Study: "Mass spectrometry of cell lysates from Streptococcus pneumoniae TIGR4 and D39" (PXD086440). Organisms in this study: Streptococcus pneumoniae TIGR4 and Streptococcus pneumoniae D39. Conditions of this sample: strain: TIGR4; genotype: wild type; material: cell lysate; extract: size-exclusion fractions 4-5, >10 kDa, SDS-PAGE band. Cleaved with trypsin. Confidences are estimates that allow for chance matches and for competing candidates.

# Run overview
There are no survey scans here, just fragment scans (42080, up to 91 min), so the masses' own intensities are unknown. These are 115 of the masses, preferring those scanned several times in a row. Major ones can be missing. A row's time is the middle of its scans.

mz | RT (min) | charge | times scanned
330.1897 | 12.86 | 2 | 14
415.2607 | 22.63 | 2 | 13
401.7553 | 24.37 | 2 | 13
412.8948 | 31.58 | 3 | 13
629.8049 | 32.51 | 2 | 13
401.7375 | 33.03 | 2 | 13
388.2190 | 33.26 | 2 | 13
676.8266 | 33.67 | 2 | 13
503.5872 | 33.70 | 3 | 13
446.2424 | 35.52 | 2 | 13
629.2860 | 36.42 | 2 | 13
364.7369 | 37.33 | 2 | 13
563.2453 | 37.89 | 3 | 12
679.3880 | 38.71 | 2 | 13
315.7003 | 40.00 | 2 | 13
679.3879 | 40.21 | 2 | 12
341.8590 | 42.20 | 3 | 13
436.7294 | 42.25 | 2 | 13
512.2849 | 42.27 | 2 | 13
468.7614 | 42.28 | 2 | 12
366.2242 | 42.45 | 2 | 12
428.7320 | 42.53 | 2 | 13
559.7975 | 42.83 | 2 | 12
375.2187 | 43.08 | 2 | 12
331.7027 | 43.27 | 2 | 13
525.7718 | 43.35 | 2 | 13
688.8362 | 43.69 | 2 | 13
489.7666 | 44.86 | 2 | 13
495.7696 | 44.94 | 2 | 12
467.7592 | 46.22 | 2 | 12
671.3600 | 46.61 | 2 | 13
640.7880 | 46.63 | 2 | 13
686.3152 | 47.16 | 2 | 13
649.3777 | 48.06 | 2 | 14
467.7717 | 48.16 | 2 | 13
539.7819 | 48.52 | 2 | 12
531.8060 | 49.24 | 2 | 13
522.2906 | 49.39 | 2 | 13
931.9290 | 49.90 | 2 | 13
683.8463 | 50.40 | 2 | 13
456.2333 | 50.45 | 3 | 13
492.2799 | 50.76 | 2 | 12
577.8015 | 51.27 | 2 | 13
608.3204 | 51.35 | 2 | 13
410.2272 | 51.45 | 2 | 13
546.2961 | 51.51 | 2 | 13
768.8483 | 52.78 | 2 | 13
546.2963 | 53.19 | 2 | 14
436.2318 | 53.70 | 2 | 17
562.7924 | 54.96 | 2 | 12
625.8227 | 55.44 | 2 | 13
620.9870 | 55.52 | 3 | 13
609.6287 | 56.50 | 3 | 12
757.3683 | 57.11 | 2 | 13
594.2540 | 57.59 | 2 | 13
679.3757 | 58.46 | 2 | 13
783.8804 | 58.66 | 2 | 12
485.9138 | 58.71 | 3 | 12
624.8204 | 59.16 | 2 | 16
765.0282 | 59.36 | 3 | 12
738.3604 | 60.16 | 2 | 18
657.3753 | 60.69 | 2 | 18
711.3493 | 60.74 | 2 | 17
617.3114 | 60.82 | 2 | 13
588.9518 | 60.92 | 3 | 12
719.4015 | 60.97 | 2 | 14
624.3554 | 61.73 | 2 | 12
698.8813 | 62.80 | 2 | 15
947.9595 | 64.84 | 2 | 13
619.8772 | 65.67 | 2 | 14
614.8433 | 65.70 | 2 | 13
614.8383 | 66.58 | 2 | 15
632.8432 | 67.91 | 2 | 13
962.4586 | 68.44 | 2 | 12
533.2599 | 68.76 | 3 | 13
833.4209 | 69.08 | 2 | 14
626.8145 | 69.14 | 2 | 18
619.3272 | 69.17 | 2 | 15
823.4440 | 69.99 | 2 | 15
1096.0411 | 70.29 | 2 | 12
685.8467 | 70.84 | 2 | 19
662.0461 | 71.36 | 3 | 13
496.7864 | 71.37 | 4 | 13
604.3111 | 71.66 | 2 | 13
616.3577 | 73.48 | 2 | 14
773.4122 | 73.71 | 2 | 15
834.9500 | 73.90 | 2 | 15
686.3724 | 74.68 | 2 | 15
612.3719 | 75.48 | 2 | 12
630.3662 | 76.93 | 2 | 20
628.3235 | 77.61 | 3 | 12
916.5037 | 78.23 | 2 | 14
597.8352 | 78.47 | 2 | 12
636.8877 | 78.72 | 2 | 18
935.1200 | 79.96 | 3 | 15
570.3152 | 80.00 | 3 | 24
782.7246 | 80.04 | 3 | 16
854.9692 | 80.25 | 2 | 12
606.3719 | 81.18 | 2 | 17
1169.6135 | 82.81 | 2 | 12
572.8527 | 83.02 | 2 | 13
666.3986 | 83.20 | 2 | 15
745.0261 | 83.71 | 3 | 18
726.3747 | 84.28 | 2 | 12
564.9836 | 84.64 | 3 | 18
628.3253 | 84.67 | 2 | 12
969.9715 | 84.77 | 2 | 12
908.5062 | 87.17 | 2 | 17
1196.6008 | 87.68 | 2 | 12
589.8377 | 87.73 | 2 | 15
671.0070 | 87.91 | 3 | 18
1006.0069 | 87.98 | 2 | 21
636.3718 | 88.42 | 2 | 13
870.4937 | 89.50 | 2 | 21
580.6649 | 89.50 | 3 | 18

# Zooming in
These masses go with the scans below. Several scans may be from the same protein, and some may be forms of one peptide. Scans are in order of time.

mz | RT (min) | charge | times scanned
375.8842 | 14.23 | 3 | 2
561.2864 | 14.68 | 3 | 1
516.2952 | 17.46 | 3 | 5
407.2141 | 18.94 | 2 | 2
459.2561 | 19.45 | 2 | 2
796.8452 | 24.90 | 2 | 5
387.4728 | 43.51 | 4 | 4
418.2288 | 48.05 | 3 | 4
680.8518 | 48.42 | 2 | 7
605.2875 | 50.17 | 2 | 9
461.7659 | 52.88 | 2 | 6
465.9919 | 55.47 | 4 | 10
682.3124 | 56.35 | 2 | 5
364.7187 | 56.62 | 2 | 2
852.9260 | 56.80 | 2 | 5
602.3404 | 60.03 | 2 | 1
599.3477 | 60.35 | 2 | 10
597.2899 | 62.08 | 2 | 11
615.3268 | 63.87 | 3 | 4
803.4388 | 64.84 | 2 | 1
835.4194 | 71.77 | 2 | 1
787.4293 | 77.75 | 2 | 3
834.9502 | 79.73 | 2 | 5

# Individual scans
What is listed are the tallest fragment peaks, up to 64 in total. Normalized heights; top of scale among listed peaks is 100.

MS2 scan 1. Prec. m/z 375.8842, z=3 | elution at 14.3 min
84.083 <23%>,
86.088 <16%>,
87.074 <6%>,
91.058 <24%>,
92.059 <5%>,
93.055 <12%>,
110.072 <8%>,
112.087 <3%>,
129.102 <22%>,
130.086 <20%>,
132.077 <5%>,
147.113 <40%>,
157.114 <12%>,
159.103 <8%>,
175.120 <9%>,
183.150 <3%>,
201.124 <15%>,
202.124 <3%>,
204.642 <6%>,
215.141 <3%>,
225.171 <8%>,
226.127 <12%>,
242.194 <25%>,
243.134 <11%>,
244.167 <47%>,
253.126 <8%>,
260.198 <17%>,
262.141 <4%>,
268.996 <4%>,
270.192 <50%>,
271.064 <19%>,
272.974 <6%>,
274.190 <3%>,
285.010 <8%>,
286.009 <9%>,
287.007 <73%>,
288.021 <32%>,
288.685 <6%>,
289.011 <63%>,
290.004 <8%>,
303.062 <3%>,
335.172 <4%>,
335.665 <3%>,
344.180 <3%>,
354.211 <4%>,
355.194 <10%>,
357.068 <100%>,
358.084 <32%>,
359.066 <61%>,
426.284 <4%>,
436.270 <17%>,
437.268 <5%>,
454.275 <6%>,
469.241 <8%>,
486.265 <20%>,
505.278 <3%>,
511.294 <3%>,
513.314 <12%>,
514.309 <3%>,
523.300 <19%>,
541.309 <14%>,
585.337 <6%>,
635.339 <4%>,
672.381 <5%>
Ranked matches:
#1 RLPSSVNQPK - very strong, 99%
Protein: Elongation factor Tu (tuf, Q04N79)
Ion assignments: y1 (147.113); y2 (244.167); y4 (486.265); y5 (585.337); b2 (270.192); b4 (454.275); b5 (541.309); y1-H2O (129.102); y1-NH3 (130.086); y3-H2O (354.211); y3-NH3 (355.194); y4-NH3 (469.241); b3-H2O 2+ (175.120); b4-H2O (436.270); b5-H2O (523.300); a2 (242.194); a4 (426.284); a5 (513.314); R-NH3 immonium (112.087)

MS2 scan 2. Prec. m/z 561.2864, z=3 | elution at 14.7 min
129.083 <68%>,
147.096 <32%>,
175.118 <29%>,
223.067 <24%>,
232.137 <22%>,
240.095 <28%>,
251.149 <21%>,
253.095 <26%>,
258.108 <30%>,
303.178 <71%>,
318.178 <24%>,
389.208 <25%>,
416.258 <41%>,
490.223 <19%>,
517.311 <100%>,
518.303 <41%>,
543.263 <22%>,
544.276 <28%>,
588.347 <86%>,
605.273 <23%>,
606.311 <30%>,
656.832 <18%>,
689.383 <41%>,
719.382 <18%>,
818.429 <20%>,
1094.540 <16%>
Ranked matches: no confident match

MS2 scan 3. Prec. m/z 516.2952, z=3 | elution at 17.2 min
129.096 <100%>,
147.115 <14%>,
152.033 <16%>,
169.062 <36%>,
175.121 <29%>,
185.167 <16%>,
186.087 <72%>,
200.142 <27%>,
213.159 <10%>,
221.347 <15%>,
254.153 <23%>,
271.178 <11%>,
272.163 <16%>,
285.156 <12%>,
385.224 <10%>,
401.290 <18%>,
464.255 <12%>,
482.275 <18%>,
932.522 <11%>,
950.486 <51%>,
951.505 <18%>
Ranked matches:
#1 GQVIAKPGSINPHTK - strong, 90%
Protein: Elongation factor Tu (tuf, Q04N79)
Ion assignments: y1 (147.115); y3 (385.224); y4 (482.275); b2 (186.087); b3 (285.156); y4-H2O (464.255); b2-NH3 (169.062)

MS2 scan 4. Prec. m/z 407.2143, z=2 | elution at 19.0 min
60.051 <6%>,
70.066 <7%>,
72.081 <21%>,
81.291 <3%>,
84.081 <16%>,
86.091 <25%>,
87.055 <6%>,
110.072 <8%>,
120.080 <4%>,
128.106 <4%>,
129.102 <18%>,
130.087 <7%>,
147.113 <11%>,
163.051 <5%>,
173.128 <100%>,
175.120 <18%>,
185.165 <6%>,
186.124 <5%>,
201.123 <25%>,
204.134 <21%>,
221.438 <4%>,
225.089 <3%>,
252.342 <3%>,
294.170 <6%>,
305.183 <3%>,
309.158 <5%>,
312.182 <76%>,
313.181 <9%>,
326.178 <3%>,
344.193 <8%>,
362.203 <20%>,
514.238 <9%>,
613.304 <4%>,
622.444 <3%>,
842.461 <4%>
Ranked matches:
#1 SLVSDHR - strong, 95%
Protein: Alkaline shock response membrane anchor protein AmaP (SPD_1588, A0A0H2ZMQ5)
Ion assignments: y1 (175.120); y2 (312.182); y4 (514.238); y5 (613.304); b2 (201.123); y2-H2O (294.170); a2 (173.128); V immonium (72.081); H immonium (110.072)

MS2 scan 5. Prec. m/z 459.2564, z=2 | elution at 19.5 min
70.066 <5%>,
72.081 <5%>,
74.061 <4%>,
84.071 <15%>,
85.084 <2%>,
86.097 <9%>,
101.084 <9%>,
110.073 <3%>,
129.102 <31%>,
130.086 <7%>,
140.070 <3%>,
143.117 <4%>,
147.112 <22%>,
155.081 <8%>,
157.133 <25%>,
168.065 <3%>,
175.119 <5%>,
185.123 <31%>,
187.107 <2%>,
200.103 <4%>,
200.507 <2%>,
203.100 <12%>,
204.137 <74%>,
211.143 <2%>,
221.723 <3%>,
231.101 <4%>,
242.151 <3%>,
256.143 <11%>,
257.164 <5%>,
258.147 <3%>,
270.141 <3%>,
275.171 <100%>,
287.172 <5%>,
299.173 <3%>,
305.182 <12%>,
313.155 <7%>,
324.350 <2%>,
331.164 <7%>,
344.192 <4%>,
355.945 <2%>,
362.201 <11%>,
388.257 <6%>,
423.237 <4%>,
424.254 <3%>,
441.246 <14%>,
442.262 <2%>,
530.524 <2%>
Ranked matches:
#1 KELGQTGGK - weak, 45%
#2 something else - weak, 55%
Protein: LPXTG cell wall anchor domain-containing protein (AZJ28_05675, A0A5C8QYJ4), if the peptide is right
Ion assignments: y1 (147.112); y2 (204.137); y4 (362.201); b2 (258.147); y1-H2O (129.102); y1-NH3 (130.086); y2-NH3 (187.107); y4-H2O (344.192); b5-NH3 2+ (270.141); internal LGQ (299.173); T immonium (74.061); L/I immonium (86.097)

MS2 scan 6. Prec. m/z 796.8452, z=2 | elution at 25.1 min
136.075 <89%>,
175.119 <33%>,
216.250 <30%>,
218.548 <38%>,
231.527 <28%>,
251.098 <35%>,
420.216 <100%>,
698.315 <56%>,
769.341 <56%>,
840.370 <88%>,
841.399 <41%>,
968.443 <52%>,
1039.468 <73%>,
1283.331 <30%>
Ranked matches:
#1 YSSSEAQAAYDSASR - very strong, 99%
Protein: Efflux transporter, RND family protein, MFP subunit (SPD_0686, A0A0H2ZLT7)
Ion assignments: y1 (175.119); y4 (420.216); y6 (698.315); y7 (769.341); y8 (840.370); y9 (968.443); y10 (1039.468); b2 (251.098); Y immonium (136.075)

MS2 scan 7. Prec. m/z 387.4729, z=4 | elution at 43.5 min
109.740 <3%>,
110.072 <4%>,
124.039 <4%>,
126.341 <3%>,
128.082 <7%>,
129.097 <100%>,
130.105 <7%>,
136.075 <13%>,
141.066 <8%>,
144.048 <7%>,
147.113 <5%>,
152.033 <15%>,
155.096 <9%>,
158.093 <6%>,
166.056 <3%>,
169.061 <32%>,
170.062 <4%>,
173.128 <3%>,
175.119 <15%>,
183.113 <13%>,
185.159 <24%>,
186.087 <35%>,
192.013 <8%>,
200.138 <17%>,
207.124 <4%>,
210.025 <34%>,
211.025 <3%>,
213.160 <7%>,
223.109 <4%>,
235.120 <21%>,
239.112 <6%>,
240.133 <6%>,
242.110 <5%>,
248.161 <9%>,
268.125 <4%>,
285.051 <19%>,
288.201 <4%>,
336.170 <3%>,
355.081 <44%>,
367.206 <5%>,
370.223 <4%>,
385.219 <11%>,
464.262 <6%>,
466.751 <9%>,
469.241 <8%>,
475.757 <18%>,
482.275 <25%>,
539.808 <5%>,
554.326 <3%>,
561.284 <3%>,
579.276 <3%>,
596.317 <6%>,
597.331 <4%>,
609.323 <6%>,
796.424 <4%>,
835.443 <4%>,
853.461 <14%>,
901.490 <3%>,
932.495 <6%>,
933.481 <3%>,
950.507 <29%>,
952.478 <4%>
The same neutral mass as scan 3, in a different charge state, but 26 min later. The peaks in common include that scan's b2, y1, y3 and y4.
Ranked matches:
#1 GQVIAKPGSINPHTK - very strong, 99%
Protein: Elongation factor Tu (tuf, Q04N79)
Ion assignments: y1 (147.113); y2 (248.161); y3 (385.219); y4 (482.275); y5 (596.317); y7 (796.424); y8 (853.461); y9 (950.507); y9 2+ (475.757); y10 2+ (539.808); b2 (186.087); y3-H2O (367.206); y4-H2O (464.262); y8-H2O (835.443); y9-H2O (932.495); y9-NH3 (933.481); y9-H2O 2+ (466.751); b2-NH3 (169.061); b3-NH3 (268.125); a2 (158.093); internal PHT (336.170); internal PGSIN (469.241); H immonium (110.072)

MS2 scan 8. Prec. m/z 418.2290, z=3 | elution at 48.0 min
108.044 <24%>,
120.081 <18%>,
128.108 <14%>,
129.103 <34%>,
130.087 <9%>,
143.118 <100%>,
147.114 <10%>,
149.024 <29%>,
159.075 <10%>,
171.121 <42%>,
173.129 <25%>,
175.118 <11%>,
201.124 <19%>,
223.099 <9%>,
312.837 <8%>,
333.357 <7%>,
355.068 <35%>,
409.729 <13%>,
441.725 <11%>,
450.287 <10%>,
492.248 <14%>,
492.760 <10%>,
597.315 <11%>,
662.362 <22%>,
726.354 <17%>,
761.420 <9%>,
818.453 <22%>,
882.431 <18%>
Ranked matches:
#1 AVVTGVEM[Oxidation]FRK - very strong, 99%
Protein: Elongation factor Tu (tuf, Q04N79)
Ion assignments: y1 (147.114); y3 (450.287); y4 (597.315); y5 (726.354); y7 (882.431); y7 2+ (441.725); y8 2+ (492.248); y1-NH3 (130.087); y5-CH4SO (662.362); y7-CH4SO (818.453); y7-CH4SO 2+ (409.729); a2 (143.118); F immonium (120.081)

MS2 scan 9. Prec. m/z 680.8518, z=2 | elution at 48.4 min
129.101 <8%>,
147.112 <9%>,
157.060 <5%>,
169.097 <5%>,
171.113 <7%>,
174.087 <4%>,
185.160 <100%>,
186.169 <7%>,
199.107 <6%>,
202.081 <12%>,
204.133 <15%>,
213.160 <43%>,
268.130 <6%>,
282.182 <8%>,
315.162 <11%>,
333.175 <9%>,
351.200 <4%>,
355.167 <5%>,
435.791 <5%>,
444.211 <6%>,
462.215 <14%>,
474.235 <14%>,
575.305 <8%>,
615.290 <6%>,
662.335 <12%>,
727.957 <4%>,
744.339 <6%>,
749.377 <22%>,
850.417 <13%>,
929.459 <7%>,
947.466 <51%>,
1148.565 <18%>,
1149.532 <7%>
Ranked matches:
#1 VISNPTSSLEEGK - very strong, 99%
Protein: Efflux transporter, RND family protein, MFP subunit (SPD_0686, A0A0H2ZLT7)
Ion assignments: y1 (147.112); y2 (204.133); y3 (333.175); y4 (462.215); y5 (575.305); y6 (662.335); y7 (749.377); y8 (850.417); y9 (947.466); y9 2+ (474.235); y11 (1148.565); b2 (213.160); y1-H2O (129.101); y3-H2O (315.162); y4-H2O (444.211); y9-H2O (929.459); b3-H2O (282.182); internal PT-CO (171.113); internal SN-CO (174.087); internal PT (199.107); internal SN (202.081)

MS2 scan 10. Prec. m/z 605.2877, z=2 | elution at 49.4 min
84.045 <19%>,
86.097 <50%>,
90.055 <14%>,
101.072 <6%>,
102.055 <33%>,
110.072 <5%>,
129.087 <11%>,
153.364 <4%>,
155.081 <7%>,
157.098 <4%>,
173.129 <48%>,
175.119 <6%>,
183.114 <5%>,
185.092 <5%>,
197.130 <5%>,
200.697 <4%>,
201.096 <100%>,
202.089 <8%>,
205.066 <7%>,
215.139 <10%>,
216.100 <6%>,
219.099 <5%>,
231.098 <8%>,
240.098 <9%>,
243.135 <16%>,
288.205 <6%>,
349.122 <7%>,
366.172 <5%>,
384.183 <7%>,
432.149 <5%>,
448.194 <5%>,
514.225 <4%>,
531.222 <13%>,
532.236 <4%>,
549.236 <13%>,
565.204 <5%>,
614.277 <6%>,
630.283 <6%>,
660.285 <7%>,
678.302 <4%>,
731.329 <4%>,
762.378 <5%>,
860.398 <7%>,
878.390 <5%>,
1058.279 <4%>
Ranked matches:
#1 TVGSGM[Oxidation]VTEIEA - strong, 90%
Protein: Elongation factor Tu (tuf, Q04N79)
Ion assignments: y1 (90.055); y2 (219.099); b6 (549.236); b9 (878.390); b2-H2O (183.114); b5-H2O (384.183); b6-H2O (531.222); b7-H2O (630.283); b8-H2O (731.329); b9-H2O (860.398); a2 (173.129); E-H2O immonium (84.045); L/I immonium (86.097); E immonium (102.055)

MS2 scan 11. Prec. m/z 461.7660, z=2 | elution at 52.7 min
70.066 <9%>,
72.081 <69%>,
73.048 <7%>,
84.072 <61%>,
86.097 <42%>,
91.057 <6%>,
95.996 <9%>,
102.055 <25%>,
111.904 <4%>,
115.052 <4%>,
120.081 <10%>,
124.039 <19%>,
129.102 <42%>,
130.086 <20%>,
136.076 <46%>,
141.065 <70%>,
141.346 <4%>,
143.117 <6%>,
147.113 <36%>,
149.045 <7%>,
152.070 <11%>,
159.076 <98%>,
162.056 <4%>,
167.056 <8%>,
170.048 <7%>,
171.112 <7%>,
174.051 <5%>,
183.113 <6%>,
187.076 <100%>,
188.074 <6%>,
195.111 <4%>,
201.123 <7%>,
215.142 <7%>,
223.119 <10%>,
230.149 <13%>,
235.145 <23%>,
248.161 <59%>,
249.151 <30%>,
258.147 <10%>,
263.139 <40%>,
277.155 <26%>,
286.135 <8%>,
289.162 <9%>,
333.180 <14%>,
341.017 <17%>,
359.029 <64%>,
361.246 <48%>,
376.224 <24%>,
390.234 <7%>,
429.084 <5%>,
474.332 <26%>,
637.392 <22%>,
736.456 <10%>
Ranked matches:
#1 GEVYILTK - very strong, 99%
Protein: Elongation factor Tu (tuf, Q04N79)
Ion assignments: y1 (147.113); y2 (248.161); y3 (361.246); y4 (474.332); y5 (637.392); y6 (736.456); b3 (286.135); y1-H2O (129.102); y1-NH3 (130.086); y2-H2O (230.149); a2 (159.076); a3 (258.147); internal VY-CO (235.145); internal VY (263.139); internal YI (277.155); internal VYI (376.224); V immonium (72.081); L/I immonium (86.097); E immonium (102.055); Y immonium (136.076)

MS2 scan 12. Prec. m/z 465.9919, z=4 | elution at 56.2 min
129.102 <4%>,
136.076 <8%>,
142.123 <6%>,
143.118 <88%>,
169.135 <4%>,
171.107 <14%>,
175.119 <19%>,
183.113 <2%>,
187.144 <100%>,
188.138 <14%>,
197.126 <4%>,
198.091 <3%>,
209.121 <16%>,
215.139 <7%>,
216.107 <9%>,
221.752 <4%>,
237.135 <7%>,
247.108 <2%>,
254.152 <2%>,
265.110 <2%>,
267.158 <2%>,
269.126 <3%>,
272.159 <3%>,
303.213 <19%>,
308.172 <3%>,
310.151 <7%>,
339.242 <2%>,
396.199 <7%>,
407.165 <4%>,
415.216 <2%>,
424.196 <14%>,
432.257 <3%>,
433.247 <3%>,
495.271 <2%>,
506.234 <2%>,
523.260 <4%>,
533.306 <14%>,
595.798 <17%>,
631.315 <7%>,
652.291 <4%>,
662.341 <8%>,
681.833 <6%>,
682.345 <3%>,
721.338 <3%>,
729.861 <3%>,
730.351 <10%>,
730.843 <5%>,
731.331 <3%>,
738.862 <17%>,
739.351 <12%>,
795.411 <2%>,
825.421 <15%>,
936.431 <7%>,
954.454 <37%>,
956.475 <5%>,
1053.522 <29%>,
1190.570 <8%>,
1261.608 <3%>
Ranked matches:
#1 GITINTAHVEYETEKR - very strong, 99%
Protein: Elongation factor Tu (tuf, Q04N79)
Ion assignments: y1 (175.119); y2 (303.213); y3 (432.257); y4 (533.306); y4 2+ (267.158); y5 (662.341); y6 (825.421); y7 (954.454); y8 (1053.522); y9 (1190.570); y9 2+ (595.798); y10 (1261.608); y10 2+ (631.315); y11 2+ (681.833); y12 2+ (738.862); y13 2+ (795.411); b3 (272.159); y7-H2O (936.431); y12-H2O 2+ (729.861); y12-NH3 2+ (730.351); b3-H2O (254.152); b8-NH3 2+ (396.199); a2 (143.118); internal IT-CO (187.144); internal IT (215.139); internal HV (237.135); internal AHV (308.172); internal TAH (310.151); internal NTAH (424.196); Y immonium (136.076)

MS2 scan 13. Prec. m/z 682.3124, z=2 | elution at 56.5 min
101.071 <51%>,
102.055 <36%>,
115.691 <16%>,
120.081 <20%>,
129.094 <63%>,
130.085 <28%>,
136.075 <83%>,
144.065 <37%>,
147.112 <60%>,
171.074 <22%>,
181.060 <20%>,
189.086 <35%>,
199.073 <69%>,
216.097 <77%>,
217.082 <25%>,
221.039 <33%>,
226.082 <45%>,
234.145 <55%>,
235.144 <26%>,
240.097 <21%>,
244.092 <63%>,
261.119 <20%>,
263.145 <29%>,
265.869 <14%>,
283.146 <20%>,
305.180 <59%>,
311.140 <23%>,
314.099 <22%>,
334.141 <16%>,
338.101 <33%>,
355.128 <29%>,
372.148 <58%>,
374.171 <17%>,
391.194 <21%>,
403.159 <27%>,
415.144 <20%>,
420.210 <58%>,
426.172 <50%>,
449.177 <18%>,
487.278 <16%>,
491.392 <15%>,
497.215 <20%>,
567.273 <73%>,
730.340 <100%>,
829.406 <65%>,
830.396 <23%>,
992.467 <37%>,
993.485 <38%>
Ranked matches:
#1 NEQYVYFDASK - very strong, 99%
Protein: Efflux transporter, RND family protein, MFP subunit (SPD_0686, A0A0H2ZLT7)
Ion assignments: y1 (147.112); y2 (234.145); y3 (305.180); y4 (420.210); y5 (567.273); y6 (730.340); y7 (829.406); y8 (992.467); b2 (244.092); b3 (372.148); y1-NH3 (130.085); b2-H2O (226.082); b3-NH3 (355.128); a2 (216.097); internal YF (311.140); internal FDA (334.141); internal QYV (391.194); Q immonium (101.071); E immonium (102.055); F immonium (120.081); Y immonium (136.075)

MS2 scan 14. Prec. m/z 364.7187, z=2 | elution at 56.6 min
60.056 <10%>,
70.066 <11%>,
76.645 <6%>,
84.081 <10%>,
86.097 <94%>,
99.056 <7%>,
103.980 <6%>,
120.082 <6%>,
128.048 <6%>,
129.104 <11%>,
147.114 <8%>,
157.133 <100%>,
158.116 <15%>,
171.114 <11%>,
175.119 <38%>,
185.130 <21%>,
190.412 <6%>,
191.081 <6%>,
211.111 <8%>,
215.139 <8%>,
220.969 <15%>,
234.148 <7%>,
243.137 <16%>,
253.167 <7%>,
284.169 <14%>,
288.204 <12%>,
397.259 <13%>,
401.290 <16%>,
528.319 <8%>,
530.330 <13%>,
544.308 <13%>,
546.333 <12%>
Ranked matches: no reliable match

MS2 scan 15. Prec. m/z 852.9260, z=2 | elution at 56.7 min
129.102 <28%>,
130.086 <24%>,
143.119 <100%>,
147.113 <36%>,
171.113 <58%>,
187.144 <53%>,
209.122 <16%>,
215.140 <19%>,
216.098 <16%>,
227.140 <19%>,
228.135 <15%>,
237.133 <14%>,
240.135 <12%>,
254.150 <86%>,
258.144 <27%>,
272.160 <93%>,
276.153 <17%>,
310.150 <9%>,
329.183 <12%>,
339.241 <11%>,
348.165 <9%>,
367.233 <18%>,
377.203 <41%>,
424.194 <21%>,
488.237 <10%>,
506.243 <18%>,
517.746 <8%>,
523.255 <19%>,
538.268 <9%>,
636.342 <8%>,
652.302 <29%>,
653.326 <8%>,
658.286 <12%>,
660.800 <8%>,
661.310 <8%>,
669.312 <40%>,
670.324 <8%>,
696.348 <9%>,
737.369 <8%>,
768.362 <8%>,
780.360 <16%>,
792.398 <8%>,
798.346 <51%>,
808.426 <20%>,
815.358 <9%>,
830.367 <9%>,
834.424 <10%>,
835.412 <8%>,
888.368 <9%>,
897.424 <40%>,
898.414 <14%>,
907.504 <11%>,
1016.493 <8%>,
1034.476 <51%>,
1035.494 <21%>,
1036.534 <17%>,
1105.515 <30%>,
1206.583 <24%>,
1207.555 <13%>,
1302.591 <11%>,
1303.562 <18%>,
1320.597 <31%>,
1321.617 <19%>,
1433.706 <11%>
Relative to scan 12, the neutral mass is about 156.10 Da lighter. The peaks in common include scan 12's b3. Shifted by that mass: scan 12's y2 to 147.113 (y1 here), y3 to 276.153 (y2 here), y4 to 377.203 (y3 here), y5 to 506.243 (y4 here), y6 to 669.312 (y5 here).
Ranked matches:
#1 GITINTAHVEYETEK - very strong, 99%
Protein: Elongation factor Tu (tuf, Q04N79)
Ion assignments: y1 (147.113); y2 (276.153); y3 (377.203); y4 (506.243); y5 (669.312); y6 (798.346); y7 (897.424); y8 (1034.476); y8 2+ (517.746); y9 (1105.515); y10 (1206.583); y11 (1320.597); y11 2+ (660.800); y12 (1433.706); b2 (171.113); b3 (272.160); b8 (808.426); b9 (907.504); b10 (1036.534); y1-H2O (129.102); y1-NH3 (130.086); y2-H2O (258.144); y4-H2O (488.237); y11-H2O (1302.591); y11-NH3 (1303.562); y11-NH3 2+ (652.302); b3-H2O (254.150); b4-H2O (367.233); a2 (143.119); internal IT-CO (187.144); internal IT (215.140); internal NT (216.098); internal IN (228.135); internal HV (237.133); internal TAH (310.150); internal TIN (329.183); internal NTAH (424.194)

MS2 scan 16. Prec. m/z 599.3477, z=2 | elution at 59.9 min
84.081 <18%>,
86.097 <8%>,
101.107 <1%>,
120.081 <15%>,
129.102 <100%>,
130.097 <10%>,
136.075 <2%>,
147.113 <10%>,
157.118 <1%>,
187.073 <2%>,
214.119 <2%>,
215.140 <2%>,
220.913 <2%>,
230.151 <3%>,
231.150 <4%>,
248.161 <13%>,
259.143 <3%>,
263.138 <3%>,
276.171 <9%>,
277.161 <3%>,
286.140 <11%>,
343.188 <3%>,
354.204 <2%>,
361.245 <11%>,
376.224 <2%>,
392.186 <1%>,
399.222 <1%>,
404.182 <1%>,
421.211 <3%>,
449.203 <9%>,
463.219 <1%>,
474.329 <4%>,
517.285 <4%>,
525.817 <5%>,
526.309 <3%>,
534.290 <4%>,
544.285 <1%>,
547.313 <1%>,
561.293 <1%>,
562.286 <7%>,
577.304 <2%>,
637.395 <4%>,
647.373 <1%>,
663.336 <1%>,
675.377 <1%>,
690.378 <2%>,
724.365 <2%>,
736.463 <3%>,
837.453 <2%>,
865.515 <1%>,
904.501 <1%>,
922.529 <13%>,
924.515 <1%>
Compared with scan 11, the neutral mass is about 275.16 Da heavier. Shared peaks include scan 11's y1, y2, y3, y4, y5 and y6.
Ranked matches:
#1 FKGEVYILTK - very strong, 99%
Protein: Elongation factor Tu (tuf, Q04N79)
Ion assignments: y1 (147.113); y2 (248.161); y3 (361.245); y4 (474.329); y5 (637.395); y6 (736.463); y7 (865.515); y8 (922.529); y9 2+ (525.817); b2 (276.171); b6 (724.365); b7 (837.453); y1-H2O (129.102); y2-H2O (230.151); b2-NH3 (259.143); b5-NH3 (544.285); b9-H2O 2+ (517.285); internal GEV (286.140); internal VYI (376.224); internal GEVY (449.203); K-NH3 immonium (84.081); L/I immonium (86.097); K immonium (101.107); F immonium (120.081); Y immonium (136.075)

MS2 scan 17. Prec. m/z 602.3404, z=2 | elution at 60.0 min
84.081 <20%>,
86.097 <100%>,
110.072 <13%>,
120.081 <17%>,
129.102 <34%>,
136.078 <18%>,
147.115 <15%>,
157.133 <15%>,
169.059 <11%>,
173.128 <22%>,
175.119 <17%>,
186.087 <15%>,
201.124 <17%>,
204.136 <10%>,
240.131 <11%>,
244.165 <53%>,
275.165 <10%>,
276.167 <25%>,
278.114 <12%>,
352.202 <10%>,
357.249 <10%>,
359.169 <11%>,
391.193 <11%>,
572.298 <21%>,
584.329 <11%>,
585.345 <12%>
Ranked matches:
#1 LSGQALYNIPK - moderate, 70%
#2 something else - very weak, 30%
Protein: Type I restriction-modification system S subunit HsdS_E (hsdS_E, A0A088CA61), if the peptide is right
Ion assignments: y1 (147.115); y2 (244.165); y3 (357.249); b2 (201.124); y1-H2O (129.102); b3-H2O (240.131); a2 (173.128); internal GQ (186.087); internal YN (278.114); K-NH3 immonium (84.081); L/I immonium (86.097); Y immonium (136.078)

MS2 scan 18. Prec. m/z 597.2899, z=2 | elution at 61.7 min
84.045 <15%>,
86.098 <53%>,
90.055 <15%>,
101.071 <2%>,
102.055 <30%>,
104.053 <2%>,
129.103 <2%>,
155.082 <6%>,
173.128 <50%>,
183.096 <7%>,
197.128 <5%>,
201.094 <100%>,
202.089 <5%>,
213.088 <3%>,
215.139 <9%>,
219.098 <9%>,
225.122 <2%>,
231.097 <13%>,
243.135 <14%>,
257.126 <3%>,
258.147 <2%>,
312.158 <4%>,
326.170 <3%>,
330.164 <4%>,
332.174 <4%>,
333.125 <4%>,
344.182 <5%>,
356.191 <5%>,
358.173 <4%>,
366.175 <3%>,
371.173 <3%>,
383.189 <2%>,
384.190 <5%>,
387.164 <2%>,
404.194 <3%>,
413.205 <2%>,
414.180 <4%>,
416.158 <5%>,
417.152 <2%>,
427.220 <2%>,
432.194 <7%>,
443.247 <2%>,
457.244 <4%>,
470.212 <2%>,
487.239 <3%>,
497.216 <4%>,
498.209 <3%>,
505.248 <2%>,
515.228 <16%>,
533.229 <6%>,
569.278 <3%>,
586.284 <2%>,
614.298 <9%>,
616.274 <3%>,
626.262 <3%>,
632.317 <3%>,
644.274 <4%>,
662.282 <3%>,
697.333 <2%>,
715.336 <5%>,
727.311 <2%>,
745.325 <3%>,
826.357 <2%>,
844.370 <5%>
Relative to scan 10, this peptide measures about 16.00 Da lighter. The peaks in common include scan 10's y1 and y2. Moved by the same mass: that scan's b6 to 533.229.
Ranked matches:
#1 TVGSGMVTEIEA - strong, 90%
Protein: Elongation factor Tu (tuf, Q04N79)
Ion assignments: y1 (90.055); y2 (219.098); b3 (258.147); b6 (533.229); b7 (632.317); b5-H2O (384.190); b6-H2O (515.228); b7-H2O (614.298); b8-H2O (715.336); a2 (173.128); a6 (505.248); internal TEI-H2O (326.170); internal GSGM (333.125); internal TEI (344.182); E-H2O immonium (84.045); L/I immonium (86.098); E immonium (102.055); M immonium (104.053)

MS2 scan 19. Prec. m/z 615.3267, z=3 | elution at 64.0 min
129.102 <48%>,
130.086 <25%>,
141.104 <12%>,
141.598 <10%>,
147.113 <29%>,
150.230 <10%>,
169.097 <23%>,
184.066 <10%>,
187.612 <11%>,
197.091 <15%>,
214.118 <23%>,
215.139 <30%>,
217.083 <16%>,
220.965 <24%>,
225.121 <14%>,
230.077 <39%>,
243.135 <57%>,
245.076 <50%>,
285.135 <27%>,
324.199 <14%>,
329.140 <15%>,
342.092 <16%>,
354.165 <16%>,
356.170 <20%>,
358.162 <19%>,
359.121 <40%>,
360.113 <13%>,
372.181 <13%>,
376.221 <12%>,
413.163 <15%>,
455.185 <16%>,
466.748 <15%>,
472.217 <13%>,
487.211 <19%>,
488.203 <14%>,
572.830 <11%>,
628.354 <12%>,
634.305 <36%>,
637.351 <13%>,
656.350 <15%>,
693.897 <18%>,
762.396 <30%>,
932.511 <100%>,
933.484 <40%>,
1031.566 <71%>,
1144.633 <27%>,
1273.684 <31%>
Ranked matches:
#1 VNDEIEIVGIKEETQK - very strong, 99%
Protein: Elongation factor Tu (tuf, Q04N79)
Ion assignments: y1 (147.113); y3 (376.221); y5 (634.305); y6 (762.396); y8 (932.511); y8 2+ (466.748); y9 (1031.566); y10 2+ (572.830); y11 (1273.684); y11 2+ (637.351); y12 2+ (693.897); b2 (214.118); b3 (329.140); y1-H2O (129.102); y1-NH3 (130.086); y11-H2O 2+ (628.354); b2-NH3 (197.091); internal DEI (358.162); internal NDE (359.121)

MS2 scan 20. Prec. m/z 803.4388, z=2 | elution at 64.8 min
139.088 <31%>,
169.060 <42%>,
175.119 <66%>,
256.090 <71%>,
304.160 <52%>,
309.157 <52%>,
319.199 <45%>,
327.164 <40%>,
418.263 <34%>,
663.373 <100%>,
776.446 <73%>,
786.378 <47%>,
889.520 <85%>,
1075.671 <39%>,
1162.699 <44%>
Ranked matches:
#1 EGSVASSVLLSGTVTAK - strong, 90%
Protein: Efflux transporter, RND family protein, MFP subunit (SPD_0686, A0A0H2ZLT7)
Ion assignments: y3 (319.199); y4 (418.263); y7 (663.373); y8 (776.446); y9 (889.520); b2-H2O (169.060); b3-H2O (256.090)

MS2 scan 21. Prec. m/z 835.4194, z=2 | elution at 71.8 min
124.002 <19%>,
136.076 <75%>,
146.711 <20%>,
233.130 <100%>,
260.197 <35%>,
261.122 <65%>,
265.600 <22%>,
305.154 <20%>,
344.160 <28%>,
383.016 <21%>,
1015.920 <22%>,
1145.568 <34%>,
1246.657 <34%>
Ranked matches:
#1 YPYTIDVTGEVGDLK - weak, 60%
#2 something else - weak, 40%
Protein: Efflux transporter, RND family protein, MFP subunit (SPD_0686, A0A0H2ZLT7), if the peptide is right
Ion assignments: y2 (260.197); y12 (1246.657); b2 (261.122); a2 (233.130); Y immonium (136.076)

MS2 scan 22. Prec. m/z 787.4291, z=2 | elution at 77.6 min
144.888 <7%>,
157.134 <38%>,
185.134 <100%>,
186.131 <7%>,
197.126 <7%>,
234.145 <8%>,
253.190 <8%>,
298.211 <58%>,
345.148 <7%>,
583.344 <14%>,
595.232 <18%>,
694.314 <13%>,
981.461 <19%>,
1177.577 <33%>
Ranked matches:
#1 AILVPVSSLVMDDSK - strong, 90%
Protein: Efflux transporter, RND family protein, MFP subunit (SPD_0686, A0A0H2ZLT7)
Ion assignments: y2 (234.145); y5 (595.232); y6 (694.314); y9 (981.461); y11 (1177.577); b3 (298.211); a2 (157.134); internal VP (197.126); internal PVSSLV (583.344)

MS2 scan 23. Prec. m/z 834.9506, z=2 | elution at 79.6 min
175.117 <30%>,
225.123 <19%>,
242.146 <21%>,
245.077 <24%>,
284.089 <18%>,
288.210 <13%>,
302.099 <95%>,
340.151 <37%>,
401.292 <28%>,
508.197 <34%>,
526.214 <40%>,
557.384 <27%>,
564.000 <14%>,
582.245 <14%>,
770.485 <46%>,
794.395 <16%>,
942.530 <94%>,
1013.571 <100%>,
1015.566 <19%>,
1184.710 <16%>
Ranked matches:
#1 QLDEGLAGDNVGVLLR - strong, 90%
Protein: Elongation factor Tu (tuf, Q04N79)
Ion assignments: y1 (175.117); y3 (401.292); y5 (557.384); y7 (770.485); y9 (942.530); y10 (1013.571); b2 (242.146); b2-NH3 (225.123); b3-NH3 (340.151); b5-NH3 (526.214); internal DE (245.077); internal DEG-H2O (284.089); internal DEG (302.099)

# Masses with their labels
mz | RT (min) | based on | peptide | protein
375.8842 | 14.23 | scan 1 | RLPSSVNQPK | tuf
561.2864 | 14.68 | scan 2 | unassigned | -
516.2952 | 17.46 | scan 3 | GQVIAKPGSINPHTK | tuf
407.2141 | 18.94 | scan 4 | SLVSDHR | Alkaline shock response membrane anchor protein AmaP (A0A0H2ZMQ5)
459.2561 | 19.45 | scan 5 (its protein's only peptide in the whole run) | KELGQTGGK (only a guess) | LPXTG cell wall anchor domain-containing protein (A0A5C8QYJ4), if the peptide is right (rests on one peptide)
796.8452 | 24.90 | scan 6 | YSSSEAQAAYDSASR | Efflux transporter, RND family protein, MFP subunit (A0A0H2ZLT7)
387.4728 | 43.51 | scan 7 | GQVIAKPGSINPHTK | tuf
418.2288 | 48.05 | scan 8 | AVVTGVEM[Oxidation]FRK | tuf
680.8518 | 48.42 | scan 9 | VISNPTSSLEEGK | Efflux transporter, RND family protein, MFP subunit (A0A0H2ZLT7)
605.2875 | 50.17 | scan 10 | TVGSGM[Oxidation]VTEIEA | tuf
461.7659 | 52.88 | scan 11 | GEVYILTK | tuf
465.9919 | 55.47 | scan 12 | GITINTAHVEYETEKR | tuf
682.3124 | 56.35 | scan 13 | NEQYVYFDASK | Efflux transporter, RND family protein, MFP subunit (A0A0H2ZLT7)
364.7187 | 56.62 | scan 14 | unassigned | -
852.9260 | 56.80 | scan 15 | GITINTAHVEYETEK | tuf
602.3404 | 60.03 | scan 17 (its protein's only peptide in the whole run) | LSGQALYNIPK (uncertain) | Type I restriction-modification system S subunit HsdS_E (A0A088CA61), if the peptide is right (rests on one peptide)
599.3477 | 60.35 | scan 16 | FKGEVYILTK | tuf
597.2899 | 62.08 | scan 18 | TVGSGMVTEIEA | tuf
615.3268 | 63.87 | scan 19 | VNDEIEIVGIKEETQK | tuf
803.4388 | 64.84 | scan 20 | EGSVASSVLLSGTVTAK | Efflux transporter, RND family protein, MFP subunit (A0A0H2ZLT7)
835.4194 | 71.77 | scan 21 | YPYTIDVTGEVGDLK (uncertain) | Efflux transporter, RND family protein, MFP subunit (A0A0H2ZLT7), if the peptide is right
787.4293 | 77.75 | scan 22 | AILVPVSSLVMDDSK | Efflux transporter, RND family protein, MFP subunit (A0A0H2ZLT7)
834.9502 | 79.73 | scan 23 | QLDEGLAGDNVGVLLR | tuf

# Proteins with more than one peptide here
- Scans 1, 3, 7, 8, 10, 11, 12, 15, 16, 18, 19 and 23: 10 peptides of Elongation factor Tu (tuf, Q04N79). These scans cover residues 39-48, 63-78, 242-284, 294-318 and 387-398 of its 398 residues.
- Scans 6, 9, 13, 20 and 22: 5 peptides of Efflux transporter, RND family protein, MFP subunit (SPD_0686, A0A0H2ZLT7). These scans cover residues 53-80, 103-117, 325-339 and 378-390 of its 399 residues. Scan 21 may belong here too.